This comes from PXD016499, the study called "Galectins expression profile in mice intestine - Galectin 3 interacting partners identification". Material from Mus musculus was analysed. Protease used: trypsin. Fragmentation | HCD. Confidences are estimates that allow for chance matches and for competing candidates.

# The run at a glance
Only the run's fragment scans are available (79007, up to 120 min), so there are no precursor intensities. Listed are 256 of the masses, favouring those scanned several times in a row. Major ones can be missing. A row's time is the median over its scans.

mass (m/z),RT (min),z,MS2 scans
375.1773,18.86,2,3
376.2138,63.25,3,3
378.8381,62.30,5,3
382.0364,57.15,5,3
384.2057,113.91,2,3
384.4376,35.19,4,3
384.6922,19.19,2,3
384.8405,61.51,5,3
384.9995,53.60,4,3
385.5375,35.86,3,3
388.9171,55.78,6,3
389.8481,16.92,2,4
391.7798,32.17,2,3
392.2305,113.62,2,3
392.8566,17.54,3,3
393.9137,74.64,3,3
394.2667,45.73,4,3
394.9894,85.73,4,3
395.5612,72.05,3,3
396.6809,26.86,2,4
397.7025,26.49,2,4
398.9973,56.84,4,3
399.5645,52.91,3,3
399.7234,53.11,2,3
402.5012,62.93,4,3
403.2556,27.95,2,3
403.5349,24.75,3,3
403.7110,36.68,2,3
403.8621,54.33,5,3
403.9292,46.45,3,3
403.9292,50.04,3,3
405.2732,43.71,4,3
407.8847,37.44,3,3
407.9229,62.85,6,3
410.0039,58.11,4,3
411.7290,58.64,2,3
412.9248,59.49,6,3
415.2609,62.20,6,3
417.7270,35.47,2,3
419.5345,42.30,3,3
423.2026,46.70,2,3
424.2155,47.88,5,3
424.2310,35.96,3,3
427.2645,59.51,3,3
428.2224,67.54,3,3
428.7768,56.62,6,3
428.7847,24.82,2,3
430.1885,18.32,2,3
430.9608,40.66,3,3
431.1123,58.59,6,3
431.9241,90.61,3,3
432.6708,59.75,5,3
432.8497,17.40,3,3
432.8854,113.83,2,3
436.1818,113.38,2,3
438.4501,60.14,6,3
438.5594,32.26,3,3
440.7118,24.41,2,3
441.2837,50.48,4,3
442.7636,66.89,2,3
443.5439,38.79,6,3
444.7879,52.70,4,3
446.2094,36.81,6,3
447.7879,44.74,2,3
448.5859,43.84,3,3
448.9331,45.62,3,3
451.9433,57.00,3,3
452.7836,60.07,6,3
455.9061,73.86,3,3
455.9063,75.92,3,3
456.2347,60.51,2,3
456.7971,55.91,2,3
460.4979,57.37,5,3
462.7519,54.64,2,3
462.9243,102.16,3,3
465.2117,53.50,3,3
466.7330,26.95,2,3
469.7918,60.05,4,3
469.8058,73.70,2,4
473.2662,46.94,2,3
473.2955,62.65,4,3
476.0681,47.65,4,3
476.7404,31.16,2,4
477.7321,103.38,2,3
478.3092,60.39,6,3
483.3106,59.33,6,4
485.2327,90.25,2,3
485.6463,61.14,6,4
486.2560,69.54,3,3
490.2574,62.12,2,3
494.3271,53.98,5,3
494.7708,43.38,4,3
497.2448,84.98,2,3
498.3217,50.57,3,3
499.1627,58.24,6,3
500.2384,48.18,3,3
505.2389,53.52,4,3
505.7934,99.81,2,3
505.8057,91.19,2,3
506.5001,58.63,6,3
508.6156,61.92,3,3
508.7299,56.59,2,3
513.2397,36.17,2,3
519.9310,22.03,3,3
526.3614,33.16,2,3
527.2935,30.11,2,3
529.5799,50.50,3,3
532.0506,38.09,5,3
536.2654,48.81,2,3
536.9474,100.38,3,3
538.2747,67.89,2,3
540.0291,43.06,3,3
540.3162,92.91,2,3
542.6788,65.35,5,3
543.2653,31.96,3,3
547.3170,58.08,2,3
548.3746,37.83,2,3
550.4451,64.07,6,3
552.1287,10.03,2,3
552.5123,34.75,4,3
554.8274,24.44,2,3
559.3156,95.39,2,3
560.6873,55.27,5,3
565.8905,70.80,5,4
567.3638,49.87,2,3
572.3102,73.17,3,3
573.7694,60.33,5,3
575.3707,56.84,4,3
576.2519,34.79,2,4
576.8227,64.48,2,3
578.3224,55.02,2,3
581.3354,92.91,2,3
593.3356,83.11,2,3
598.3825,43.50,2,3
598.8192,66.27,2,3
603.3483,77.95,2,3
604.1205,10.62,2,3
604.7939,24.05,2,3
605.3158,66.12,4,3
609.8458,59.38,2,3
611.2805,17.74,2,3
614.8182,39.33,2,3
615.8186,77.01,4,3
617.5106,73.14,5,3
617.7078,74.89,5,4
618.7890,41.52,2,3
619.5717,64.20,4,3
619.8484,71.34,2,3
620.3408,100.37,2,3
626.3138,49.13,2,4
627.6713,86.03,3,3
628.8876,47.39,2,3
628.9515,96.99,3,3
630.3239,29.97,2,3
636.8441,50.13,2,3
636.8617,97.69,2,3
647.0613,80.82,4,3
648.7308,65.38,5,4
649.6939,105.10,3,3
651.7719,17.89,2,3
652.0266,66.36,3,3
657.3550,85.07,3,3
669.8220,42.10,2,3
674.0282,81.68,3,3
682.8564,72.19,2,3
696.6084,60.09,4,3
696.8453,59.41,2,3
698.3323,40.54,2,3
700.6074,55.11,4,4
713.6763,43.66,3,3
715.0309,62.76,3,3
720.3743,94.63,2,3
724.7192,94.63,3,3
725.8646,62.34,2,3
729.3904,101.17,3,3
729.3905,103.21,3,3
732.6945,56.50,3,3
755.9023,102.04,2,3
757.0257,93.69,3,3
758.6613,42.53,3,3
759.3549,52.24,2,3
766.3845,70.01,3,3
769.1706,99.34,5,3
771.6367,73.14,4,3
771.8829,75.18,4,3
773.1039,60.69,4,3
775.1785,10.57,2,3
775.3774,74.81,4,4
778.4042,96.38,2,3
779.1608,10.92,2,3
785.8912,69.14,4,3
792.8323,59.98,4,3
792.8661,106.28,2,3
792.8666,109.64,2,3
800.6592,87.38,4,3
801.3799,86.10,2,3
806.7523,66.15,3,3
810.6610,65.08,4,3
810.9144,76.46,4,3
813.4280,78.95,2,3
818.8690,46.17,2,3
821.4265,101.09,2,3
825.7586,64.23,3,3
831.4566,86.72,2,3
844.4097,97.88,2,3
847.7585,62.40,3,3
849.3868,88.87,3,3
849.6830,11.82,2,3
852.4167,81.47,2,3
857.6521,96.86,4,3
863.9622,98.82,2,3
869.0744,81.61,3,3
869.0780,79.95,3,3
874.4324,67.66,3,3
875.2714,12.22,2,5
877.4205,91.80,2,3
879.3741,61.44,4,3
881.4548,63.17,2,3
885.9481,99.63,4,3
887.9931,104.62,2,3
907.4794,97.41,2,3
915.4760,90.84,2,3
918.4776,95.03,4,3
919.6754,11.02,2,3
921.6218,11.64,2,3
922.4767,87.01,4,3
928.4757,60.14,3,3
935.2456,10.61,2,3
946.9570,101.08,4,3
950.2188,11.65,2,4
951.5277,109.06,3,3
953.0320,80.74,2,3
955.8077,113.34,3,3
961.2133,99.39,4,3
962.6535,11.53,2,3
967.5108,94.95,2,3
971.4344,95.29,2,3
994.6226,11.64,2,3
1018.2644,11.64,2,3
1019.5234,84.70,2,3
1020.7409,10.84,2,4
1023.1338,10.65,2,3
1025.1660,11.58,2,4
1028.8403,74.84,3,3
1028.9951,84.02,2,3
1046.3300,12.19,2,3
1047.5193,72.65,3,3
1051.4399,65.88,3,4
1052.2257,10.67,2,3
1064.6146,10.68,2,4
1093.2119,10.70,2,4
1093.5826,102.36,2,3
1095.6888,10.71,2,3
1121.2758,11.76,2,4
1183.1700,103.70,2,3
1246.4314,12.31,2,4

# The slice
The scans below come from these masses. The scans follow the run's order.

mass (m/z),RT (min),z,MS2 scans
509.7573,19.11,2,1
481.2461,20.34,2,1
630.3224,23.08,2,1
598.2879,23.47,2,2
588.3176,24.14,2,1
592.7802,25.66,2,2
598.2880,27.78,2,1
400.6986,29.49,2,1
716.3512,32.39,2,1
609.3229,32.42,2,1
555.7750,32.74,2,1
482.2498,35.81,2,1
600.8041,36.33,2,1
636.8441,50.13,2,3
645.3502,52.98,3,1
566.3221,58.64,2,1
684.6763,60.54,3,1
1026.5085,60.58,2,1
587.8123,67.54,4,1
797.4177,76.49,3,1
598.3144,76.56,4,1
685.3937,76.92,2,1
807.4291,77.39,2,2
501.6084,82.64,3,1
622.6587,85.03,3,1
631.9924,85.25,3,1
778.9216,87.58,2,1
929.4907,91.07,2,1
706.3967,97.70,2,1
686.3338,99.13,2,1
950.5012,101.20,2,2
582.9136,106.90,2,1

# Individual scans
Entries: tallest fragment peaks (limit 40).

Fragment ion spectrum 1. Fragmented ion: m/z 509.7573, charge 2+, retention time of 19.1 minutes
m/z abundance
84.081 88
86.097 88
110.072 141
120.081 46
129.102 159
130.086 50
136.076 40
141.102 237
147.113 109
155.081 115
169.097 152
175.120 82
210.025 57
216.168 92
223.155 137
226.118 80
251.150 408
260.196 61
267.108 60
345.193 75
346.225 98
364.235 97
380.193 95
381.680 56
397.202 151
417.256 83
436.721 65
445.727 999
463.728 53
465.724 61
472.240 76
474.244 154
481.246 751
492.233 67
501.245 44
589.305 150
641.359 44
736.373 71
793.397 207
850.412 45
Explained peaks:
147.113 y1
417.256 y3
589.305 y5
736.373 y6
793.397 y7
397.202 y7^2+
445.727 y8^2+
226.118 b2
129.102 y1-H2O
130.086 y1-NH3
436.721 y8-H2O^2+
501.245 precursor-NH3^2+
84.081 immonium K-NH3
120.081 immonium F
Candidate: [Carbamidomethyl]-APGFGDNRK - favoured, 70%

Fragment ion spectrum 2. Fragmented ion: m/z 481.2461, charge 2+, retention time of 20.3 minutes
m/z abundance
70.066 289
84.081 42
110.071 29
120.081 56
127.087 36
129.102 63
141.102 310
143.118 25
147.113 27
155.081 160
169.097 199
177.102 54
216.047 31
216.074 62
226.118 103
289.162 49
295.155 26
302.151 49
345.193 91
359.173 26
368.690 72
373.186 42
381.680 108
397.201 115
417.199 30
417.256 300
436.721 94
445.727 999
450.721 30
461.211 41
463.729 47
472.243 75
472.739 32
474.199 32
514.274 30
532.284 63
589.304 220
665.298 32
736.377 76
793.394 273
Explained peaks:
147.113 y1
417.256 y3
532.284 y4
589.304 y5
295.155 y5^2+
736.377 y6
368.690 y6^2+
793.394 y7
397.201 y7^2+
445.727 y8^2+
169.097 b2
226.118 b3
373.186 b4
129.102 y1-H2O
514.274 y4-H2O
436.721 y8-H2O^2+
141.102 a2
345.193 a4
472.243 precursor-H2O^2+
127.087 int PG-CO
155.081 int PG
302.151 int PGF
359.173 int PGFG
474.199 int PGFGD
70.066 immonium P
84.081 immonium K-NH3
120.081 immonium F
Candidate: APGFGDNRK - secure, 99%

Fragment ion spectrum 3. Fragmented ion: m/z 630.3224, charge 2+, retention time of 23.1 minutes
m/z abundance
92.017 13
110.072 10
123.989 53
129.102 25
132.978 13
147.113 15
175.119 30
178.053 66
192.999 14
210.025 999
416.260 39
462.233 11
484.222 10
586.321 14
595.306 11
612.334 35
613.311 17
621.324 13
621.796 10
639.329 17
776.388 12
Explained peaks:
175.119 y1
639.329 y5
776.388 y6
621.324 b6
110.072 immonium H
Candidate: [Delta:H(2)C(2)]-FGGPVHHQAQR - outside chance, 35%

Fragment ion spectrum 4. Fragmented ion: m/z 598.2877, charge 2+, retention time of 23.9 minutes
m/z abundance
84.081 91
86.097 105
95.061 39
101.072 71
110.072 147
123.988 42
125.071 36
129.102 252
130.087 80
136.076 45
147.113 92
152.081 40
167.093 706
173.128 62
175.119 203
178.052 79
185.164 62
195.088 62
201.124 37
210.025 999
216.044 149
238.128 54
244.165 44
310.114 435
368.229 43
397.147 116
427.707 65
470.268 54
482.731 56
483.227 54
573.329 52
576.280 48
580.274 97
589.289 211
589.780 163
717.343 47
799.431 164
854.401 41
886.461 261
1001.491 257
Explained peaks:
175.119 y1
799.431 y7
886.461 y8
1001.491 y9
195.088 b2
310.114 b3
397.147 b4
368.229 y3-NH3
167.093 a2
589.289 precursor-H2O^2+
589.780 precursor-NH3^2+
86.097 immonium L/I
110.072 immonium H
Candidate: GHDSPETSPIR - secure, 99%

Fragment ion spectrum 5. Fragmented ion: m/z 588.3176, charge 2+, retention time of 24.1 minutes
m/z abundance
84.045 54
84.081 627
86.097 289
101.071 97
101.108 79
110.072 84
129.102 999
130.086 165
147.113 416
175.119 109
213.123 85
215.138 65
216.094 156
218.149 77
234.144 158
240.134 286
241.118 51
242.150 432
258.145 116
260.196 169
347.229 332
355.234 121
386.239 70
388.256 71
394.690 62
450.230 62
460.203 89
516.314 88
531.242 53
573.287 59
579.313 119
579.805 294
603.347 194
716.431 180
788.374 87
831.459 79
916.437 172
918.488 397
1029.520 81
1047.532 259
Explained peaks:
147.113 y1
260.196 y2
388.256 y3
516.314 y5
603.347 y6
716.431 y7
831.459 y8
918.488 y9
1047.532 y10
258.145 b2
460.203 b4
573.287 b5
788.374 b8
394.690 b8^2+
916.437 b9
1029.520 b10
129.102 y1-H2O
130.086 y1-NH3
240.134 b2-H2O
241.118 b2-NH3
101.108 a1
579.313 precursor-H2O^2+
579.805 precursor-NH3^2+
242.150 int QI
84.045 immonium E-H2O
84.081 immonium K-NH3
86.097 immonium L/I
101.071 immonium Q
Candidate: KESDLSGAQIK - secure, 99%

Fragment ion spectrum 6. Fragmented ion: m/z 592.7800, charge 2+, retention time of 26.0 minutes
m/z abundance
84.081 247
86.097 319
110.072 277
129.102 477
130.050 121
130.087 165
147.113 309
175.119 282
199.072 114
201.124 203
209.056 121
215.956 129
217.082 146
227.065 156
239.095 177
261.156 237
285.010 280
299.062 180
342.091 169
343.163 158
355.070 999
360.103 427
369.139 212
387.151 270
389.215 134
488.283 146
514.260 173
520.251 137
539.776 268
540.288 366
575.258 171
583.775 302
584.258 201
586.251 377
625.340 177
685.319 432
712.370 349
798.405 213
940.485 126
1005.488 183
Explained peaks:
147.113 y1
261.156 y2
389.215 y3
488.283 y4
625.340 y5
712.370 y6
940.485 y8
514.260 y9^2+
360.103 b3
129.102 y1-H2O
130.087 y1-NH3
227.065 b2-H2O
342.091 b3-H2O
130.050 a1
217.082 a2
583.775 precursor-H2O^2+
84.081 immonium K-NH3
86.097 immonium L/I
110.072 immonium H
Candidate: [Formyl]-ESDLSHVQNK - probable, 85%

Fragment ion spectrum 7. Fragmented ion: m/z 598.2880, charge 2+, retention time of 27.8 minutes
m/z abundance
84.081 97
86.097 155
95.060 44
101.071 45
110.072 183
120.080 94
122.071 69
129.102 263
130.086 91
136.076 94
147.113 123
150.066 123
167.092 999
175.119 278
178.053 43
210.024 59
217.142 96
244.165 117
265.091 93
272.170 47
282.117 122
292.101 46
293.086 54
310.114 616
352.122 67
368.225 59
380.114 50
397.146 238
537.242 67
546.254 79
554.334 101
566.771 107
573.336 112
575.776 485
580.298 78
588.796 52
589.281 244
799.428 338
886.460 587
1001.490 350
The same precursor as scan 4, but 4 min later. Recurring here: scan 4's b3, b4, y1, y7, y8 and y9.
Explained peaks:
175.119 y1
573.336 y5
799.428 y7
886.460 y8
1001.490 y9
310.114 b3
397.146 b4
368.225 y3-NH3
292.101 b3-H2O
167.092 a2
282.117 a3
589.281 precursor-H2O^2+
86.097 immonium L/I
110.072 immonium H
Candidate: GHDSPETSPIR - secure, 99%

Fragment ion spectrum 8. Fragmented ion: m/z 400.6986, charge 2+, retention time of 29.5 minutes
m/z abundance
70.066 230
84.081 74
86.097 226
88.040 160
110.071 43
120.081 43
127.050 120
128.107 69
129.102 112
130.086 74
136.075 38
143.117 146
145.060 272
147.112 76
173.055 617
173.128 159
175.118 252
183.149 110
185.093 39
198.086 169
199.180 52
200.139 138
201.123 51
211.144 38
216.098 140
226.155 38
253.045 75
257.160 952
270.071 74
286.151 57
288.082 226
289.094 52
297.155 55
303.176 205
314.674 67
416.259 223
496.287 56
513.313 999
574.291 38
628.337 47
Explained peaks:
175.118 y1
303.176 y2
416.259 y3
513.313 y4
257.160 y4^2+
628.337 y5
314.674 y5^2+
173.055 b2
288.082 b3
286.151 y2-NH3
496.287 y4-NH3
270.071 b3-H2O
88.040 a1
145.060 a2
183.149 int PL-CO
211.144 int PL
70.066 immonium P
86.097 immonium L/I
Candidate: DGDPLQR - secure, 99%

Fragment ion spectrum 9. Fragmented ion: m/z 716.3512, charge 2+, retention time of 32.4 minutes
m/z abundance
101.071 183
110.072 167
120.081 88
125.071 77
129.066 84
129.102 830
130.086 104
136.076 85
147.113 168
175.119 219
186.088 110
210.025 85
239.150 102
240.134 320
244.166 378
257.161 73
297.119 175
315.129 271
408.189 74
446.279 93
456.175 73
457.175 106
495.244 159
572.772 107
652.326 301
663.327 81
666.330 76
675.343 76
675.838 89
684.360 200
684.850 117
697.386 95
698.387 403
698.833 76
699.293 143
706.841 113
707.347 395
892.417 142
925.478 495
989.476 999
Explained peaks:
147.113 y1
244.166 y2
666.330 y6
892.417 y8
989.476 y9
495.244 y9^2+
315.129 b3
129.102 y1-H2O
130.086 y1-NH3
925.478 y9-CH4SO
297.119 b3-H2O
707.347 precursor-H2O^2+
101.071 immonium Q
120.081 immonium F
Candidate: EGQKPPEGFM[Oxidation]APK - secure, 99%

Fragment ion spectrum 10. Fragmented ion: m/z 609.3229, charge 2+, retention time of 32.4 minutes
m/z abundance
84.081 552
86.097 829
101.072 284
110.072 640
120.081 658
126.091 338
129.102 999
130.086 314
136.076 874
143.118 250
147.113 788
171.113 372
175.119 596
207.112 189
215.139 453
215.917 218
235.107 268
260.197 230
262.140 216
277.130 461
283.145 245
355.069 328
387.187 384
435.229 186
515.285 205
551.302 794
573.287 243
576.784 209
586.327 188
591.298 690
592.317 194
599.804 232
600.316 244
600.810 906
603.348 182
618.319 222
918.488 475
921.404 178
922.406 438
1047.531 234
Against scan 5, this peptide measures about 42.01 Da heavier. Shared peaks include that scan's y1, y2, y6, y9 and y10.
Explained peaks:
147.113 y1
260.197 y2
603.348 y6
918.488 y9
1047.531 y10
171.113 b1
387.187 b3
129.102 y1-H2O
130.086 y1-NH3
143.118 a1
600.316 precursor-H2O^2+
600.810 precursor-NH3^2+
84.081 immonium K-NH3
86.097 immonium L/I
101.072 immonium Q
Candidate: [Acetyl]-KESDLSGAQIK - probable, 90%

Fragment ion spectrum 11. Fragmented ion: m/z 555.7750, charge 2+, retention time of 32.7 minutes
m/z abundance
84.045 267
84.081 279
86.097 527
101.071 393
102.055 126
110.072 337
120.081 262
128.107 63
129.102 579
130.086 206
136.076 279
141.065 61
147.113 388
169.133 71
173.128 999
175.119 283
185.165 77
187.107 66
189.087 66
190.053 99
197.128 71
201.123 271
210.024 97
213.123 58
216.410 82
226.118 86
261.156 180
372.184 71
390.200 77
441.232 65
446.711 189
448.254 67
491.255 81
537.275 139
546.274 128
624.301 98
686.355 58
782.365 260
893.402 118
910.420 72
Explained peaks:
147.113 y1
261.156 y2
390.200 y3
537.275 y4
624.301 y5
782.365 y7
910.420 y8
201.123 b2
129.102 y1-H2O
130.086 y1-NH3
372.184 y3-H2O
893.402 y8-NH3
446.711 y8-H2O^2+
173.128 a2
189.087 int TS
84.045 immonium E-H2O
84.081 immonium K-NH3
86.097 immonium L/I
101.071 immonium Q
102.055 immonium E
120.081 immonium F
Candidate: SLQGTSFENK - secure, 99%

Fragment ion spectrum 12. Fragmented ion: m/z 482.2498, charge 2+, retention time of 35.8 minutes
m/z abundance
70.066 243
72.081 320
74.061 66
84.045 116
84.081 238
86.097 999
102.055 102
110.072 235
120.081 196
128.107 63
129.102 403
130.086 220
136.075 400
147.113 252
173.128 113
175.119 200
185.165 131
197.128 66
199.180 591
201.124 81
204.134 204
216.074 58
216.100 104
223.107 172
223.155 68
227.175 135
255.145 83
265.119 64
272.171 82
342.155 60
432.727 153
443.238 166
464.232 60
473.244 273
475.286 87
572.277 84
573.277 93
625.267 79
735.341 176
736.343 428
Explained peaks: -
Candidate: no peptide assigned

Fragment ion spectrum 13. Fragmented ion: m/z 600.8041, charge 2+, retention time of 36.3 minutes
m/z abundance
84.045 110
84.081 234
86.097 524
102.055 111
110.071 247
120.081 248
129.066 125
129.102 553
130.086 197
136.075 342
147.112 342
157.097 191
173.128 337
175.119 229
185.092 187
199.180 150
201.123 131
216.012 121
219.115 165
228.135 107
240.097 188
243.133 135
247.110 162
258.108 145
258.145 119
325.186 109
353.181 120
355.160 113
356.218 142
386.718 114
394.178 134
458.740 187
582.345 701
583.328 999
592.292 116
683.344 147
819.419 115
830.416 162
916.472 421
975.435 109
Explained peaks:
147.112 y1
683.344 y6
830.416 y7
258.108 b2
129.102 y1-H2O
130.086 y1-NH3
240.097 b2-H2O
353.181 b3-H2O
102.055 a1
592.292 precursor-NH3^2+
84.045 immonium E-H2O
84.081 immonium K-NH3
86.097 immonium L/I
110.071 immonium H
120.081 immonium F
Candidate: EQLFAVNHDK - probable, 90%

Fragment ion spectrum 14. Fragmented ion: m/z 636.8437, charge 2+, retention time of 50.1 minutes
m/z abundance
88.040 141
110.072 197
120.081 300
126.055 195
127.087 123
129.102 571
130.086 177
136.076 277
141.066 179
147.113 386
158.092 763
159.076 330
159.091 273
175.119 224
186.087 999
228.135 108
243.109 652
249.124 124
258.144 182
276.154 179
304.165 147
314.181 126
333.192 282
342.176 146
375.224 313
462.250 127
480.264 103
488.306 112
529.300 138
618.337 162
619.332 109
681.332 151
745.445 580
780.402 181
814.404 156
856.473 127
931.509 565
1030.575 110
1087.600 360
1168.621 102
Explained peaks:
147.113 y1
276.154 y2
375.224 y3
488.306 y4
745.445 y7
931.509 y8
1030.575 y9
1087.600 y10
186.087 b2
243.109 b3
342.176 b4
129.102 y1-H2O
130.086 y1-NH3
258.144 y2-H2O
158.092 a2
314.181 a4
228.135 int AGV
Candidate: NAGVE[Carbamidomethyl]GSLIVEK - favoured, 75%

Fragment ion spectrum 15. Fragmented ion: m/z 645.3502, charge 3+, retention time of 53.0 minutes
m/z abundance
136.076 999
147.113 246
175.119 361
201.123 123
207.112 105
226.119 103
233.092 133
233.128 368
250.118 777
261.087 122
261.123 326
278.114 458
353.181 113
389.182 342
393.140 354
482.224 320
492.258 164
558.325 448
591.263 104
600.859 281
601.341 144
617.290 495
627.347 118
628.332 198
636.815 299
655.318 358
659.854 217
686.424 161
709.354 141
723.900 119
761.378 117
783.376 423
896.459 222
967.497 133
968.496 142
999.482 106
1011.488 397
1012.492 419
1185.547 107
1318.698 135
Explained peaks:
147.113 y1
558.325 y5
686.424 y6
1318.698 y12
659.854 y12^2+
723.900 y13^2+
261.123 b2
389.182 b3
233.128 a2
136.076 immonium Y
Candidate: [Delta:H(2)C(2)]-YAQVKPDGTYVKPLSNK - outside chance, 35%

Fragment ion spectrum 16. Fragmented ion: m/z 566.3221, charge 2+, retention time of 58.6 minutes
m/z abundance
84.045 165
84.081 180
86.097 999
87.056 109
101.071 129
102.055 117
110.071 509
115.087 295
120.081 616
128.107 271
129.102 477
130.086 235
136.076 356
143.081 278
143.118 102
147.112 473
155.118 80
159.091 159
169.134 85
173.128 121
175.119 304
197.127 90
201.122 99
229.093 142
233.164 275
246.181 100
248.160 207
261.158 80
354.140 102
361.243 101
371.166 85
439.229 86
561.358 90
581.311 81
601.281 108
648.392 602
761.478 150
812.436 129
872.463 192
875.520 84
Explained peaks:
147.112 y1
248.160 y2
361.243 y3
561.358 y5
648.392 y6
761.478 y7
875.520 y8
143.081 b2
371.166 b4
129.102 y1-H2O
130.086 y1-NH3
354.140 b4-NH3
115.087 a2
173.128 int IS-CO
201.122 int IS
229.093 int NN
84.081 immonium K-NH3
86.097 immonium L/I
87.056 immonium N
Candidate: AANNISSLLTK - secure, 99%

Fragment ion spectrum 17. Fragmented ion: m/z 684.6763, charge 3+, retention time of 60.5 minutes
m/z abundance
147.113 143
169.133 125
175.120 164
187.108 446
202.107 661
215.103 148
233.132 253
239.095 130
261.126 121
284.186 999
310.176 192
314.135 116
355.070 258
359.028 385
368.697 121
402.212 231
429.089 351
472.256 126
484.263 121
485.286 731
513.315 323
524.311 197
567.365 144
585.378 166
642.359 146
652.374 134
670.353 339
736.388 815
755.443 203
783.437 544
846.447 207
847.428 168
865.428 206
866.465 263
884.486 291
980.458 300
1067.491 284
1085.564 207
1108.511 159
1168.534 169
Explained peaks:
147.113 y1
310.176 y2
524.311 y4
736.388 y6
368.697 y6^2+
865.428 y7
980.458 y8
1067.491 y9
1168.534 y10
215.103 b2
472.256 b4
670.353 b6
783.437 b7
884.486 b8
847.428 y7-H2O
866.465 b8-H2O
484.263 b9-H2O^2+
187.108 a2
642.359 a6
755.443 a7
314.135 int PDT
Candidate: DVTRPTITTSDEPDTLYK - secure, 99%

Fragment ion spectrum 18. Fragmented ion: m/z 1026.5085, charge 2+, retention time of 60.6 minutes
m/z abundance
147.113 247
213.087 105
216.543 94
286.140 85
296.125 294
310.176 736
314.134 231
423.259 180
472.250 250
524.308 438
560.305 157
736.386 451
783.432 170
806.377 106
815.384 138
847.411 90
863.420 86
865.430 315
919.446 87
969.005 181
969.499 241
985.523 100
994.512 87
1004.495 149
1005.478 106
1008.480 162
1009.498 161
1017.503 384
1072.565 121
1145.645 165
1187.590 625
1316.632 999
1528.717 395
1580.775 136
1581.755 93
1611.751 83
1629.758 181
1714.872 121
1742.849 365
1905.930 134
Same neutral mass as scan 17, at another charge and at about the same time. Shared peaks include scan 17's b4, b7, y1, y2, y4, y6 and y7.
Explained peaks:
147.113 y1
310.176 y2
423.259 y3
524.308 y4
736.386 y6
865.430 y7
1580.775 y14
969.005 y17^2+
472.250 b4
783.432 b7
985.523 b9
1072.565 b10
1187.590 b11
1316.632 b12
1528.717 b14
1629.758 b15
815.384 b15^2+
1742.849 b16
1905.930 b17
847.411 y7-H2O
1611.751 b15-H2O
806.377 b15-H2O^2+
863.420 b16-NH3^2+
1017.503 precursor-H2O^2+
213.087 int PD
296.125 int PDT-H2O
314.134 int PDT
969.499 y17^2+ iso1
Candidate: DVTRPTITTSDEPDTLYK - secure, 99%

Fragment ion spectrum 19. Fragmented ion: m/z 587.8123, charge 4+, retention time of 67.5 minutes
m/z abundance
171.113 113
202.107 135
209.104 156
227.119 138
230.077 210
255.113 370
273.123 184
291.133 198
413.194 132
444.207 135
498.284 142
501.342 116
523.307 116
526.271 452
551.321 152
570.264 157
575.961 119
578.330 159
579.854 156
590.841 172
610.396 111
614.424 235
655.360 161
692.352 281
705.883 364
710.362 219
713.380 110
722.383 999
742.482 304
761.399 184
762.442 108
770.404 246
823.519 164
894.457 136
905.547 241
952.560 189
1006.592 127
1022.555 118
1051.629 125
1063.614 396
Explained peaks:
610.396 y6
823.519 y8
952.560 y9
1051.629 y10
590.841 y11^2+
655.360 y12^2+
705.883 y13^2+
770.404 y14^2+
209.104 b2
413.194 b4
710.362 b7
761.399 y14-H2O^2+
692.352 b7-H2O
Candidate: AHFGLPSVETEEVEGRPPIGVK - secure, 99%

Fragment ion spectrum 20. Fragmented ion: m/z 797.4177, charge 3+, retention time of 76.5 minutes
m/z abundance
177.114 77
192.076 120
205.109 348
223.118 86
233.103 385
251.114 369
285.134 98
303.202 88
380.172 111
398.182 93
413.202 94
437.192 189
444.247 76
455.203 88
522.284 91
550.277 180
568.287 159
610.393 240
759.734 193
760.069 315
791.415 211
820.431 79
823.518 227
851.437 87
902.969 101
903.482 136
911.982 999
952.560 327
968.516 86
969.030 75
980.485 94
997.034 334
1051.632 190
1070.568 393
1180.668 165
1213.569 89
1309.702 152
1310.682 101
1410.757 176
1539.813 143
Compared with scan 19, this peptide measures about 42.01 Da heavier. Recurring here: that scan's y6, y8, y9 and y10. Shifted by that mass: that scan's b2 to 251.114, b4 to 455.203.
Explained peaks:
303.202 y3
610.393 y6
823.518 y8
952.560 y9
1051.632 y10
1180.668 y11
1309.702 y12
1410.757 y13
1539.813 y14
911.982 y17^2+
968.516 y18^2+
997.034 y19^2+
1070.568 y20^2+
759.734 y21^3+
251.114 b2
398.182 b3
455.203 b4
568.287 b5
851.437 b8
980.485 b9
902.969 y17-H2O^2+
233.103 b2-H2O
380.172 b3-H2O
437.192 b4-H2O
550.277 b5-H2O
223.118 a2
791.415 precursor-H2O^3+
285.134 int HF
413.202 int PSVE
760.069 y21^3+ iso1
Candidate: [Acetyl]-AHFGLPSVETEEVEGRPPIGVK - probable, 85%

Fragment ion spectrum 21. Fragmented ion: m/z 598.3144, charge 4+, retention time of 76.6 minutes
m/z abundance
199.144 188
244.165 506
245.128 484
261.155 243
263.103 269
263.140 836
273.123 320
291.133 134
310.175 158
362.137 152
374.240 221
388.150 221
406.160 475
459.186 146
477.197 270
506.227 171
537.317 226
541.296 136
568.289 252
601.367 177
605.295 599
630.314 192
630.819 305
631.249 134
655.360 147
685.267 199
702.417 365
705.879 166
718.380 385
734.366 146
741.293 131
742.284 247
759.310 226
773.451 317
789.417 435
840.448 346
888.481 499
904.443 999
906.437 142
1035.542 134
Explained peaks:
655.360 y12^2+
705.879 y13^2+
568.289 b5
734.366 b7-H2O
Candidate: [Acetyl]-AHFGLPSVETEEVEGRPPIGVK - outside chance, 25%

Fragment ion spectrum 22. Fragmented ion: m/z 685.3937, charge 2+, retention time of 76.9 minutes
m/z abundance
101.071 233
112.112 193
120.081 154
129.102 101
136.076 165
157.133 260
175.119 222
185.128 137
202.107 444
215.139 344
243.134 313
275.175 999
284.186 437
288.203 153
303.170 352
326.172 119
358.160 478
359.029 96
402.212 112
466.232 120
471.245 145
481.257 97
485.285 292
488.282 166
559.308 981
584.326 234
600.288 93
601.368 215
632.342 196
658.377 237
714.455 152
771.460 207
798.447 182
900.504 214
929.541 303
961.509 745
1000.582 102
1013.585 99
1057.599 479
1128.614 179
Explained peaks:
175.119 y1
288.203 y2
488.282 y4
601.368 y5
714.455 y6
929.541 y8
1000.582 y9
1057.599 y10
185.128 b2
584.326 y11-H2O^2+
157.133 a2
101.071 immonium Q
Candidate: ALQGASQIIAEIR - secure, 99%
Further peaks fit a co-eluting peptide: IEDLELVPVESK, 2+, precursor 685.87. Ions: b2 243.134, b3 358.160, b4 471.245, y5 559.308, b5 600.288, y6 658.377, y7 771.460, y8 900.504, y9 1013.585, y10 1128.614

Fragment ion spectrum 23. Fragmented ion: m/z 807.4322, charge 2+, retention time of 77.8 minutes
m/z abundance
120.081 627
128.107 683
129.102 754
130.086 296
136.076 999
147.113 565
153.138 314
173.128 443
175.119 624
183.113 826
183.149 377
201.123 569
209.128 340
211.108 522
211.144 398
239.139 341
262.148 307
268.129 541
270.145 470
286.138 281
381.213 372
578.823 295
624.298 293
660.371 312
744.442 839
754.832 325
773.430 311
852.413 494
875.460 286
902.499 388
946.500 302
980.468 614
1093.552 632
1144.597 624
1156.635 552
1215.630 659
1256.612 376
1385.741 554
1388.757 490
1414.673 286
Explained peaks:
147.113 y1
1215.630 y10
1385.741 y12
286.138 b3
129.102 y1-H2O
130.086 y1-NH3
773.430 y7-H2O
211.108 b2-H2O
268.129 b3-H2O
381.213 b4-H2O
201.123 a2
Candidate: VEGIHTWVHASHIK - uncertain, 45%

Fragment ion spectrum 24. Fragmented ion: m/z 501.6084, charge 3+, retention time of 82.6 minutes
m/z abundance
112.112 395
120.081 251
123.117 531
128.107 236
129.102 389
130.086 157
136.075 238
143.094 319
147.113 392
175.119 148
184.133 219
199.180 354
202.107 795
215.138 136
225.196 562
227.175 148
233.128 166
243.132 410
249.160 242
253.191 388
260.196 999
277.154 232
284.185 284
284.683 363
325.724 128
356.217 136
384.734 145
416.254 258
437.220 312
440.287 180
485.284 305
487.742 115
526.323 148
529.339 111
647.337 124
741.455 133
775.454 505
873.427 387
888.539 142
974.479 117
Explained peaks:
147.113 y1
647.337 y5
873.427 y7
437.220 y7^2+
974.479 y8
487.742 y8^2+
253.191 b2
416.254 b3
529.339 b4
129.102 y1-H2O
130.086 y1-NH3
112.112 a1
225.196 a2
136.075 immonium Y
Candidate: [Delta:H(2)C(2)]-ILYLTPEQEKDK - probable, 85%

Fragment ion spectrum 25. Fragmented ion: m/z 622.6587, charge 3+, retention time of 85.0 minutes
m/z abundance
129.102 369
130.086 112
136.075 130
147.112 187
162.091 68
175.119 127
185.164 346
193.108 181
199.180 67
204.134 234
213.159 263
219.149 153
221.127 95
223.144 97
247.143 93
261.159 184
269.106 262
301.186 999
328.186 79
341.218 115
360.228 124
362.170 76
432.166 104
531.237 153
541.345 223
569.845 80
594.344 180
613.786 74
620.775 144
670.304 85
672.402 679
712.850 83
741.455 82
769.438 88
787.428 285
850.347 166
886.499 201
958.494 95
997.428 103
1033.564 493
Explained peaks:
147.112 y1
204.134 y2
301.186 y3
741.455 y7
269.106 b2
432.166 b3
531.237 b4
850.347 b7
997.428 b8
620.775 b10^2+
670.304 b11^2+
129.102 y1-H2O
130.086 y1-NH3
328.186 int DVL
136.075 immonium Y
Candidate: HMYVFGDFKDVLIPGK - secure, 99%

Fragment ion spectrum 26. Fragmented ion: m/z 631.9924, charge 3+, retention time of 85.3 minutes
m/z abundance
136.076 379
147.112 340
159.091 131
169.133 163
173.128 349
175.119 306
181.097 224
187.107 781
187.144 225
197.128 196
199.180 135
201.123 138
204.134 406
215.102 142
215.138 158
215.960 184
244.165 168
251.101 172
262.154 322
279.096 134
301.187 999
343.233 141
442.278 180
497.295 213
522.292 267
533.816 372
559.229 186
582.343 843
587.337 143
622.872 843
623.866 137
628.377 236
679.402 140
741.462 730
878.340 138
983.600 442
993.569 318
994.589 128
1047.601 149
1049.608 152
Explained peaks:
147.112 y1
204.134 y2
301.187 y3
741.462 y7
559.229 b4
878.340 b7
187.107 y2-NH3
279.096 b2-H2O
136.076 immonium Y
Candidate: [Formyl]-HMYVFGDFKDVLIPGK - outside chance, 35%

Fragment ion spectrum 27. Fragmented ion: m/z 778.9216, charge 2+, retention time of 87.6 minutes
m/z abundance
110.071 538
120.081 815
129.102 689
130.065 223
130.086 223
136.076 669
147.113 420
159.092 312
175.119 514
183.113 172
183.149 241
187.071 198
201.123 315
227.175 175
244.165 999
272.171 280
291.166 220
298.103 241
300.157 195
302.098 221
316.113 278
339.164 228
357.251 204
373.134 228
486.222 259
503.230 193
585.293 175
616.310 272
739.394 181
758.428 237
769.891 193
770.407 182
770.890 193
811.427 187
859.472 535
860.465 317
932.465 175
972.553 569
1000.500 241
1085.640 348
Explained peaks:
147.113 y1
244.165 y2
357.251 y3
758.428 y6
859.472 y7
972.553 y8
1085.640 y9
585.293 b6
130.086 y1-NH3
129.102 a2
770.407 precursor-NH3^2+
298.103 int EDA-H2O
300.157 int DAL
302.098 int GED
316.113 int EDA
373.134 int GEDA
503.230 int LTC[Carbamidomethyl]Q
Candidate: VGEDALLTC[Carbamidomethyl]QLLPK - secure, 99%

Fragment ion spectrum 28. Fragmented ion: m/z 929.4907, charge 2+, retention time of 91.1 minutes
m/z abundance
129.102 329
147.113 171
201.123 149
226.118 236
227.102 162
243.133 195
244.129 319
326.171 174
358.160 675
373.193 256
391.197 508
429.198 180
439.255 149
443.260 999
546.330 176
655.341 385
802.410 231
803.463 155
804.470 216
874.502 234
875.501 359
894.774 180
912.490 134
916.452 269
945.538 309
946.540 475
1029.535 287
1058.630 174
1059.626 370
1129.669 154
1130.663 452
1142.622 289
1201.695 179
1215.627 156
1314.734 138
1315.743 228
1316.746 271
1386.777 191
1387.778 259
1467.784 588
Explained peaks:
147.113 y1
443.260 y4
655.341 y6
802.410 y7
916.452 y8
1029.535 y9
1142.622 y10
1467.784 y13
244.129 b2
391.197 b3
129.102 y1-H2O
226.118 b2-H2O
227.102 b2-NH3
326.171 int PEV
439.255 int PEVI
Candidate: DKFPEVIINFPDPAQK - secure, 99%
Further peaks fit a co-eluting peptide: LEDIANAALAASAVTQVAK, 2+, precursor 928.51. Ions: b2 243.133, b3 358.160, y8 803.463, y9 874.502, y10 945.538, y14 1314.734

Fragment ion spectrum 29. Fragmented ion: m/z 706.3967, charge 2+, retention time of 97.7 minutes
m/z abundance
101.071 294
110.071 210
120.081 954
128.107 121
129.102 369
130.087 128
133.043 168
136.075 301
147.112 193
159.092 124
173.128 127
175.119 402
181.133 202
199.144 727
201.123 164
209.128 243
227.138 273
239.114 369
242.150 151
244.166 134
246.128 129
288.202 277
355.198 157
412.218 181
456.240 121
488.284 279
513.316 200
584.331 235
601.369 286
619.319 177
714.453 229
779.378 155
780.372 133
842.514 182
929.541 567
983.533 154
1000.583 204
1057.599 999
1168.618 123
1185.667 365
Relative to scan 22, the neutral mass is about 42.01 Da heavier. Shared peaks include scan 22's y1, y2, y4, y5, y6, y8, y9 and y10. Shifted by that mass: scan 22's b2 to 227.138.
Explained peaks:
175.119 y1
288.202 y2
488.284 y4
601.369 y5
714.453 y6
842.514 y7
929.541 y8
1000.583 y9
1057.599 y10
1185.667 y11
227.138 b2
355.198 b3
412.218 b4
584.331 y5-NH3
1168.618 y11-NH3
209.128 b2-H2O
199.144 a2
242.150 int LQ
101.071 immonium Q
Candidate: [Acetyl]-ALQGASQIIAEIR - favoured, 80%

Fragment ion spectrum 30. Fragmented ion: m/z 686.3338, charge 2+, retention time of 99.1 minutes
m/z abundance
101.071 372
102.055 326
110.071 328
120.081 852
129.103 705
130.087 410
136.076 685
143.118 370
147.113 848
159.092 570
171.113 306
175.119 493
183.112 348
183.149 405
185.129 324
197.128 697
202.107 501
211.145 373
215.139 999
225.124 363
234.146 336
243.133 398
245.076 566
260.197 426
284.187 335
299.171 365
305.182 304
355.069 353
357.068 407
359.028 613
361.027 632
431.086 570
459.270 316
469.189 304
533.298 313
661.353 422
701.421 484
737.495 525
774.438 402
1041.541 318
Explained peaks:
147.113 y1
234.146 y2
305.182 y3
533.298 y5
661.353 y6
774.438 y7
225.124 b2
469.189 b4
129.103 y1-H2O
130.087 y1-NH3
197.128 a2
101.071 immonium Q
102.055 immonium E
Candidate: [Gln->pyro-Glu]-QLEDELQDLASK - secure, 99%

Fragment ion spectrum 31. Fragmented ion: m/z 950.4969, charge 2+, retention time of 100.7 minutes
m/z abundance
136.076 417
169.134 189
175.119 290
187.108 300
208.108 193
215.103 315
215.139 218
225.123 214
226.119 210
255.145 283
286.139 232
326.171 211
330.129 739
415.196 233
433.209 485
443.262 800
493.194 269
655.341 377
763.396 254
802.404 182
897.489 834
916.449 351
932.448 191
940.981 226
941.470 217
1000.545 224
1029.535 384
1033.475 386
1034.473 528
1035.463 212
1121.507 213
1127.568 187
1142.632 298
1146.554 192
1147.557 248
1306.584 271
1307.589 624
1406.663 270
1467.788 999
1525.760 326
Against scan 28, this peptide measures about 42.01 Da heavier. Shared peaks include that scan's y4, y6, y7, y8, y9, y10 and y13. Moved by the same mass: that scan's b2 to 286.139, b3 to 433.209.
Explained peaks:
443.262 y4
655.341 y6
802.404 y7
916.449 y8
1029.535 y9
1142.632 y10
1467.788 y13
286.139 b2
433.209 b3
415.196 b3-H2O
326.171 int PEV
Candidate: DK[Acetyl]FPEVIINFPDPAQK - uncertain, 55% or [Acetyl]-DKFPEVIINFPDPAQK - outside chance, 30%
The fragments leave the site open.

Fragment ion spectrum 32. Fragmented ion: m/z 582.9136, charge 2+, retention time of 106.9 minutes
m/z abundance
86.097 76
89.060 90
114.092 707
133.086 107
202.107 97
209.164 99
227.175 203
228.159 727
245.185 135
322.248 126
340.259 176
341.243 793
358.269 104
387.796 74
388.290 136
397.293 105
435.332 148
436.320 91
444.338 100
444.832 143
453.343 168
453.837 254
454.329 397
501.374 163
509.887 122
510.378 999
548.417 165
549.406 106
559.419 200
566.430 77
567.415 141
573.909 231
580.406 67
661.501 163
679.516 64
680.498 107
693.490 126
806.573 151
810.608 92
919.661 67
Explained peaks:
227.175 b2
340.259 b3
453.343 b4
566.430 b5
679.516 b6
209.164 b2-H2O
322.248 b3-H2O
435.332 b4-H2O
548.417 b5-H2O
661.501 b6-H2O
573.909 precursor-H2O^2+
86.097 immonium L/I
Candidate: LLLLLLLLVAA - probable, 90%

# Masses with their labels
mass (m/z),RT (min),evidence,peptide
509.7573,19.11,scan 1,[Carbamidomethyl]-APGFGDNRK (uncertain)
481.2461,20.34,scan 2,APGFGDNRK
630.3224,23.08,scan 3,[Delta:H(2)C(2)]-FGGPVHHQAQR (only a guess)
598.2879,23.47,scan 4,GHDSPETSPIR
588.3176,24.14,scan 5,KESDLSGAQIK
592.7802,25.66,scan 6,[Formyl]-ESDLSHVQNK
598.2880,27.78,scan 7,GHDSPETSPIR
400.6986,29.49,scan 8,DGDPLQR
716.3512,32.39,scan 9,EGQKPPEGFM[Oxidation]APK
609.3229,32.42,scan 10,[Acetyl]-KESDLSGAQIK
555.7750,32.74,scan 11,SLQGTSFENK
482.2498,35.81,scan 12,unknown
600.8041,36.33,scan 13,EQLFAVNHDK
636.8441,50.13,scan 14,NAGVE[Carbamidomethyl]GSLIVEK (uncertain)
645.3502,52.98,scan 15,[Delta:H(2)C(2)]-YAQVKPDGTYVKPLSNK (only a guess)
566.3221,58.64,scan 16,AANNISSLLTK
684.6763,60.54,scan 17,DVTRPTITTSDEPDTLYK
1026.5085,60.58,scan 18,DVTRPTITTSDEPDTLYK
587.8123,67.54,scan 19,AHFGLPSVETEEVEGRPPIGVK
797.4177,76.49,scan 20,[Acetyl]-AHFGLPSVETEEVEGRPPIGVK
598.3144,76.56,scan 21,[Acetyl]-AHFGLPSVETEEVEGRPPIGVK (only a guess)
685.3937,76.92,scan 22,ALQGASQIIAEIR
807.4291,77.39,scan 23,VEGIHTWVHASHIK (only a guess)
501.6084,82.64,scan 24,[Delta:H(2)C(2)]-ILYLTPEQEKDK
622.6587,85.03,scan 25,HMYVFGDFKDVLIPGK
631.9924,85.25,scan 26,[Formyl]-HMYVFGDFKDVLIPGK (only a guess)
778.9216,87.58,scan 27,VGEDALLTC[Carbamidomethyl]QLLPK
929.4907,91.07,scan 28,DKFPEVIINFPDPAQK
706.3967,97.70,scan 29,[Acetyl]-ALQGASQIIAEIR (uncertain)
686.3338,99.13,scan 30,[Gln->pyro-Glu]-QLEDELQDLASK
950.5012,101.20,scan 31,DK[Acetyl]FPEVIINFPDPAQK (site uncertain)
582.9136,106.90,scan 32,LLLLLLLLVAA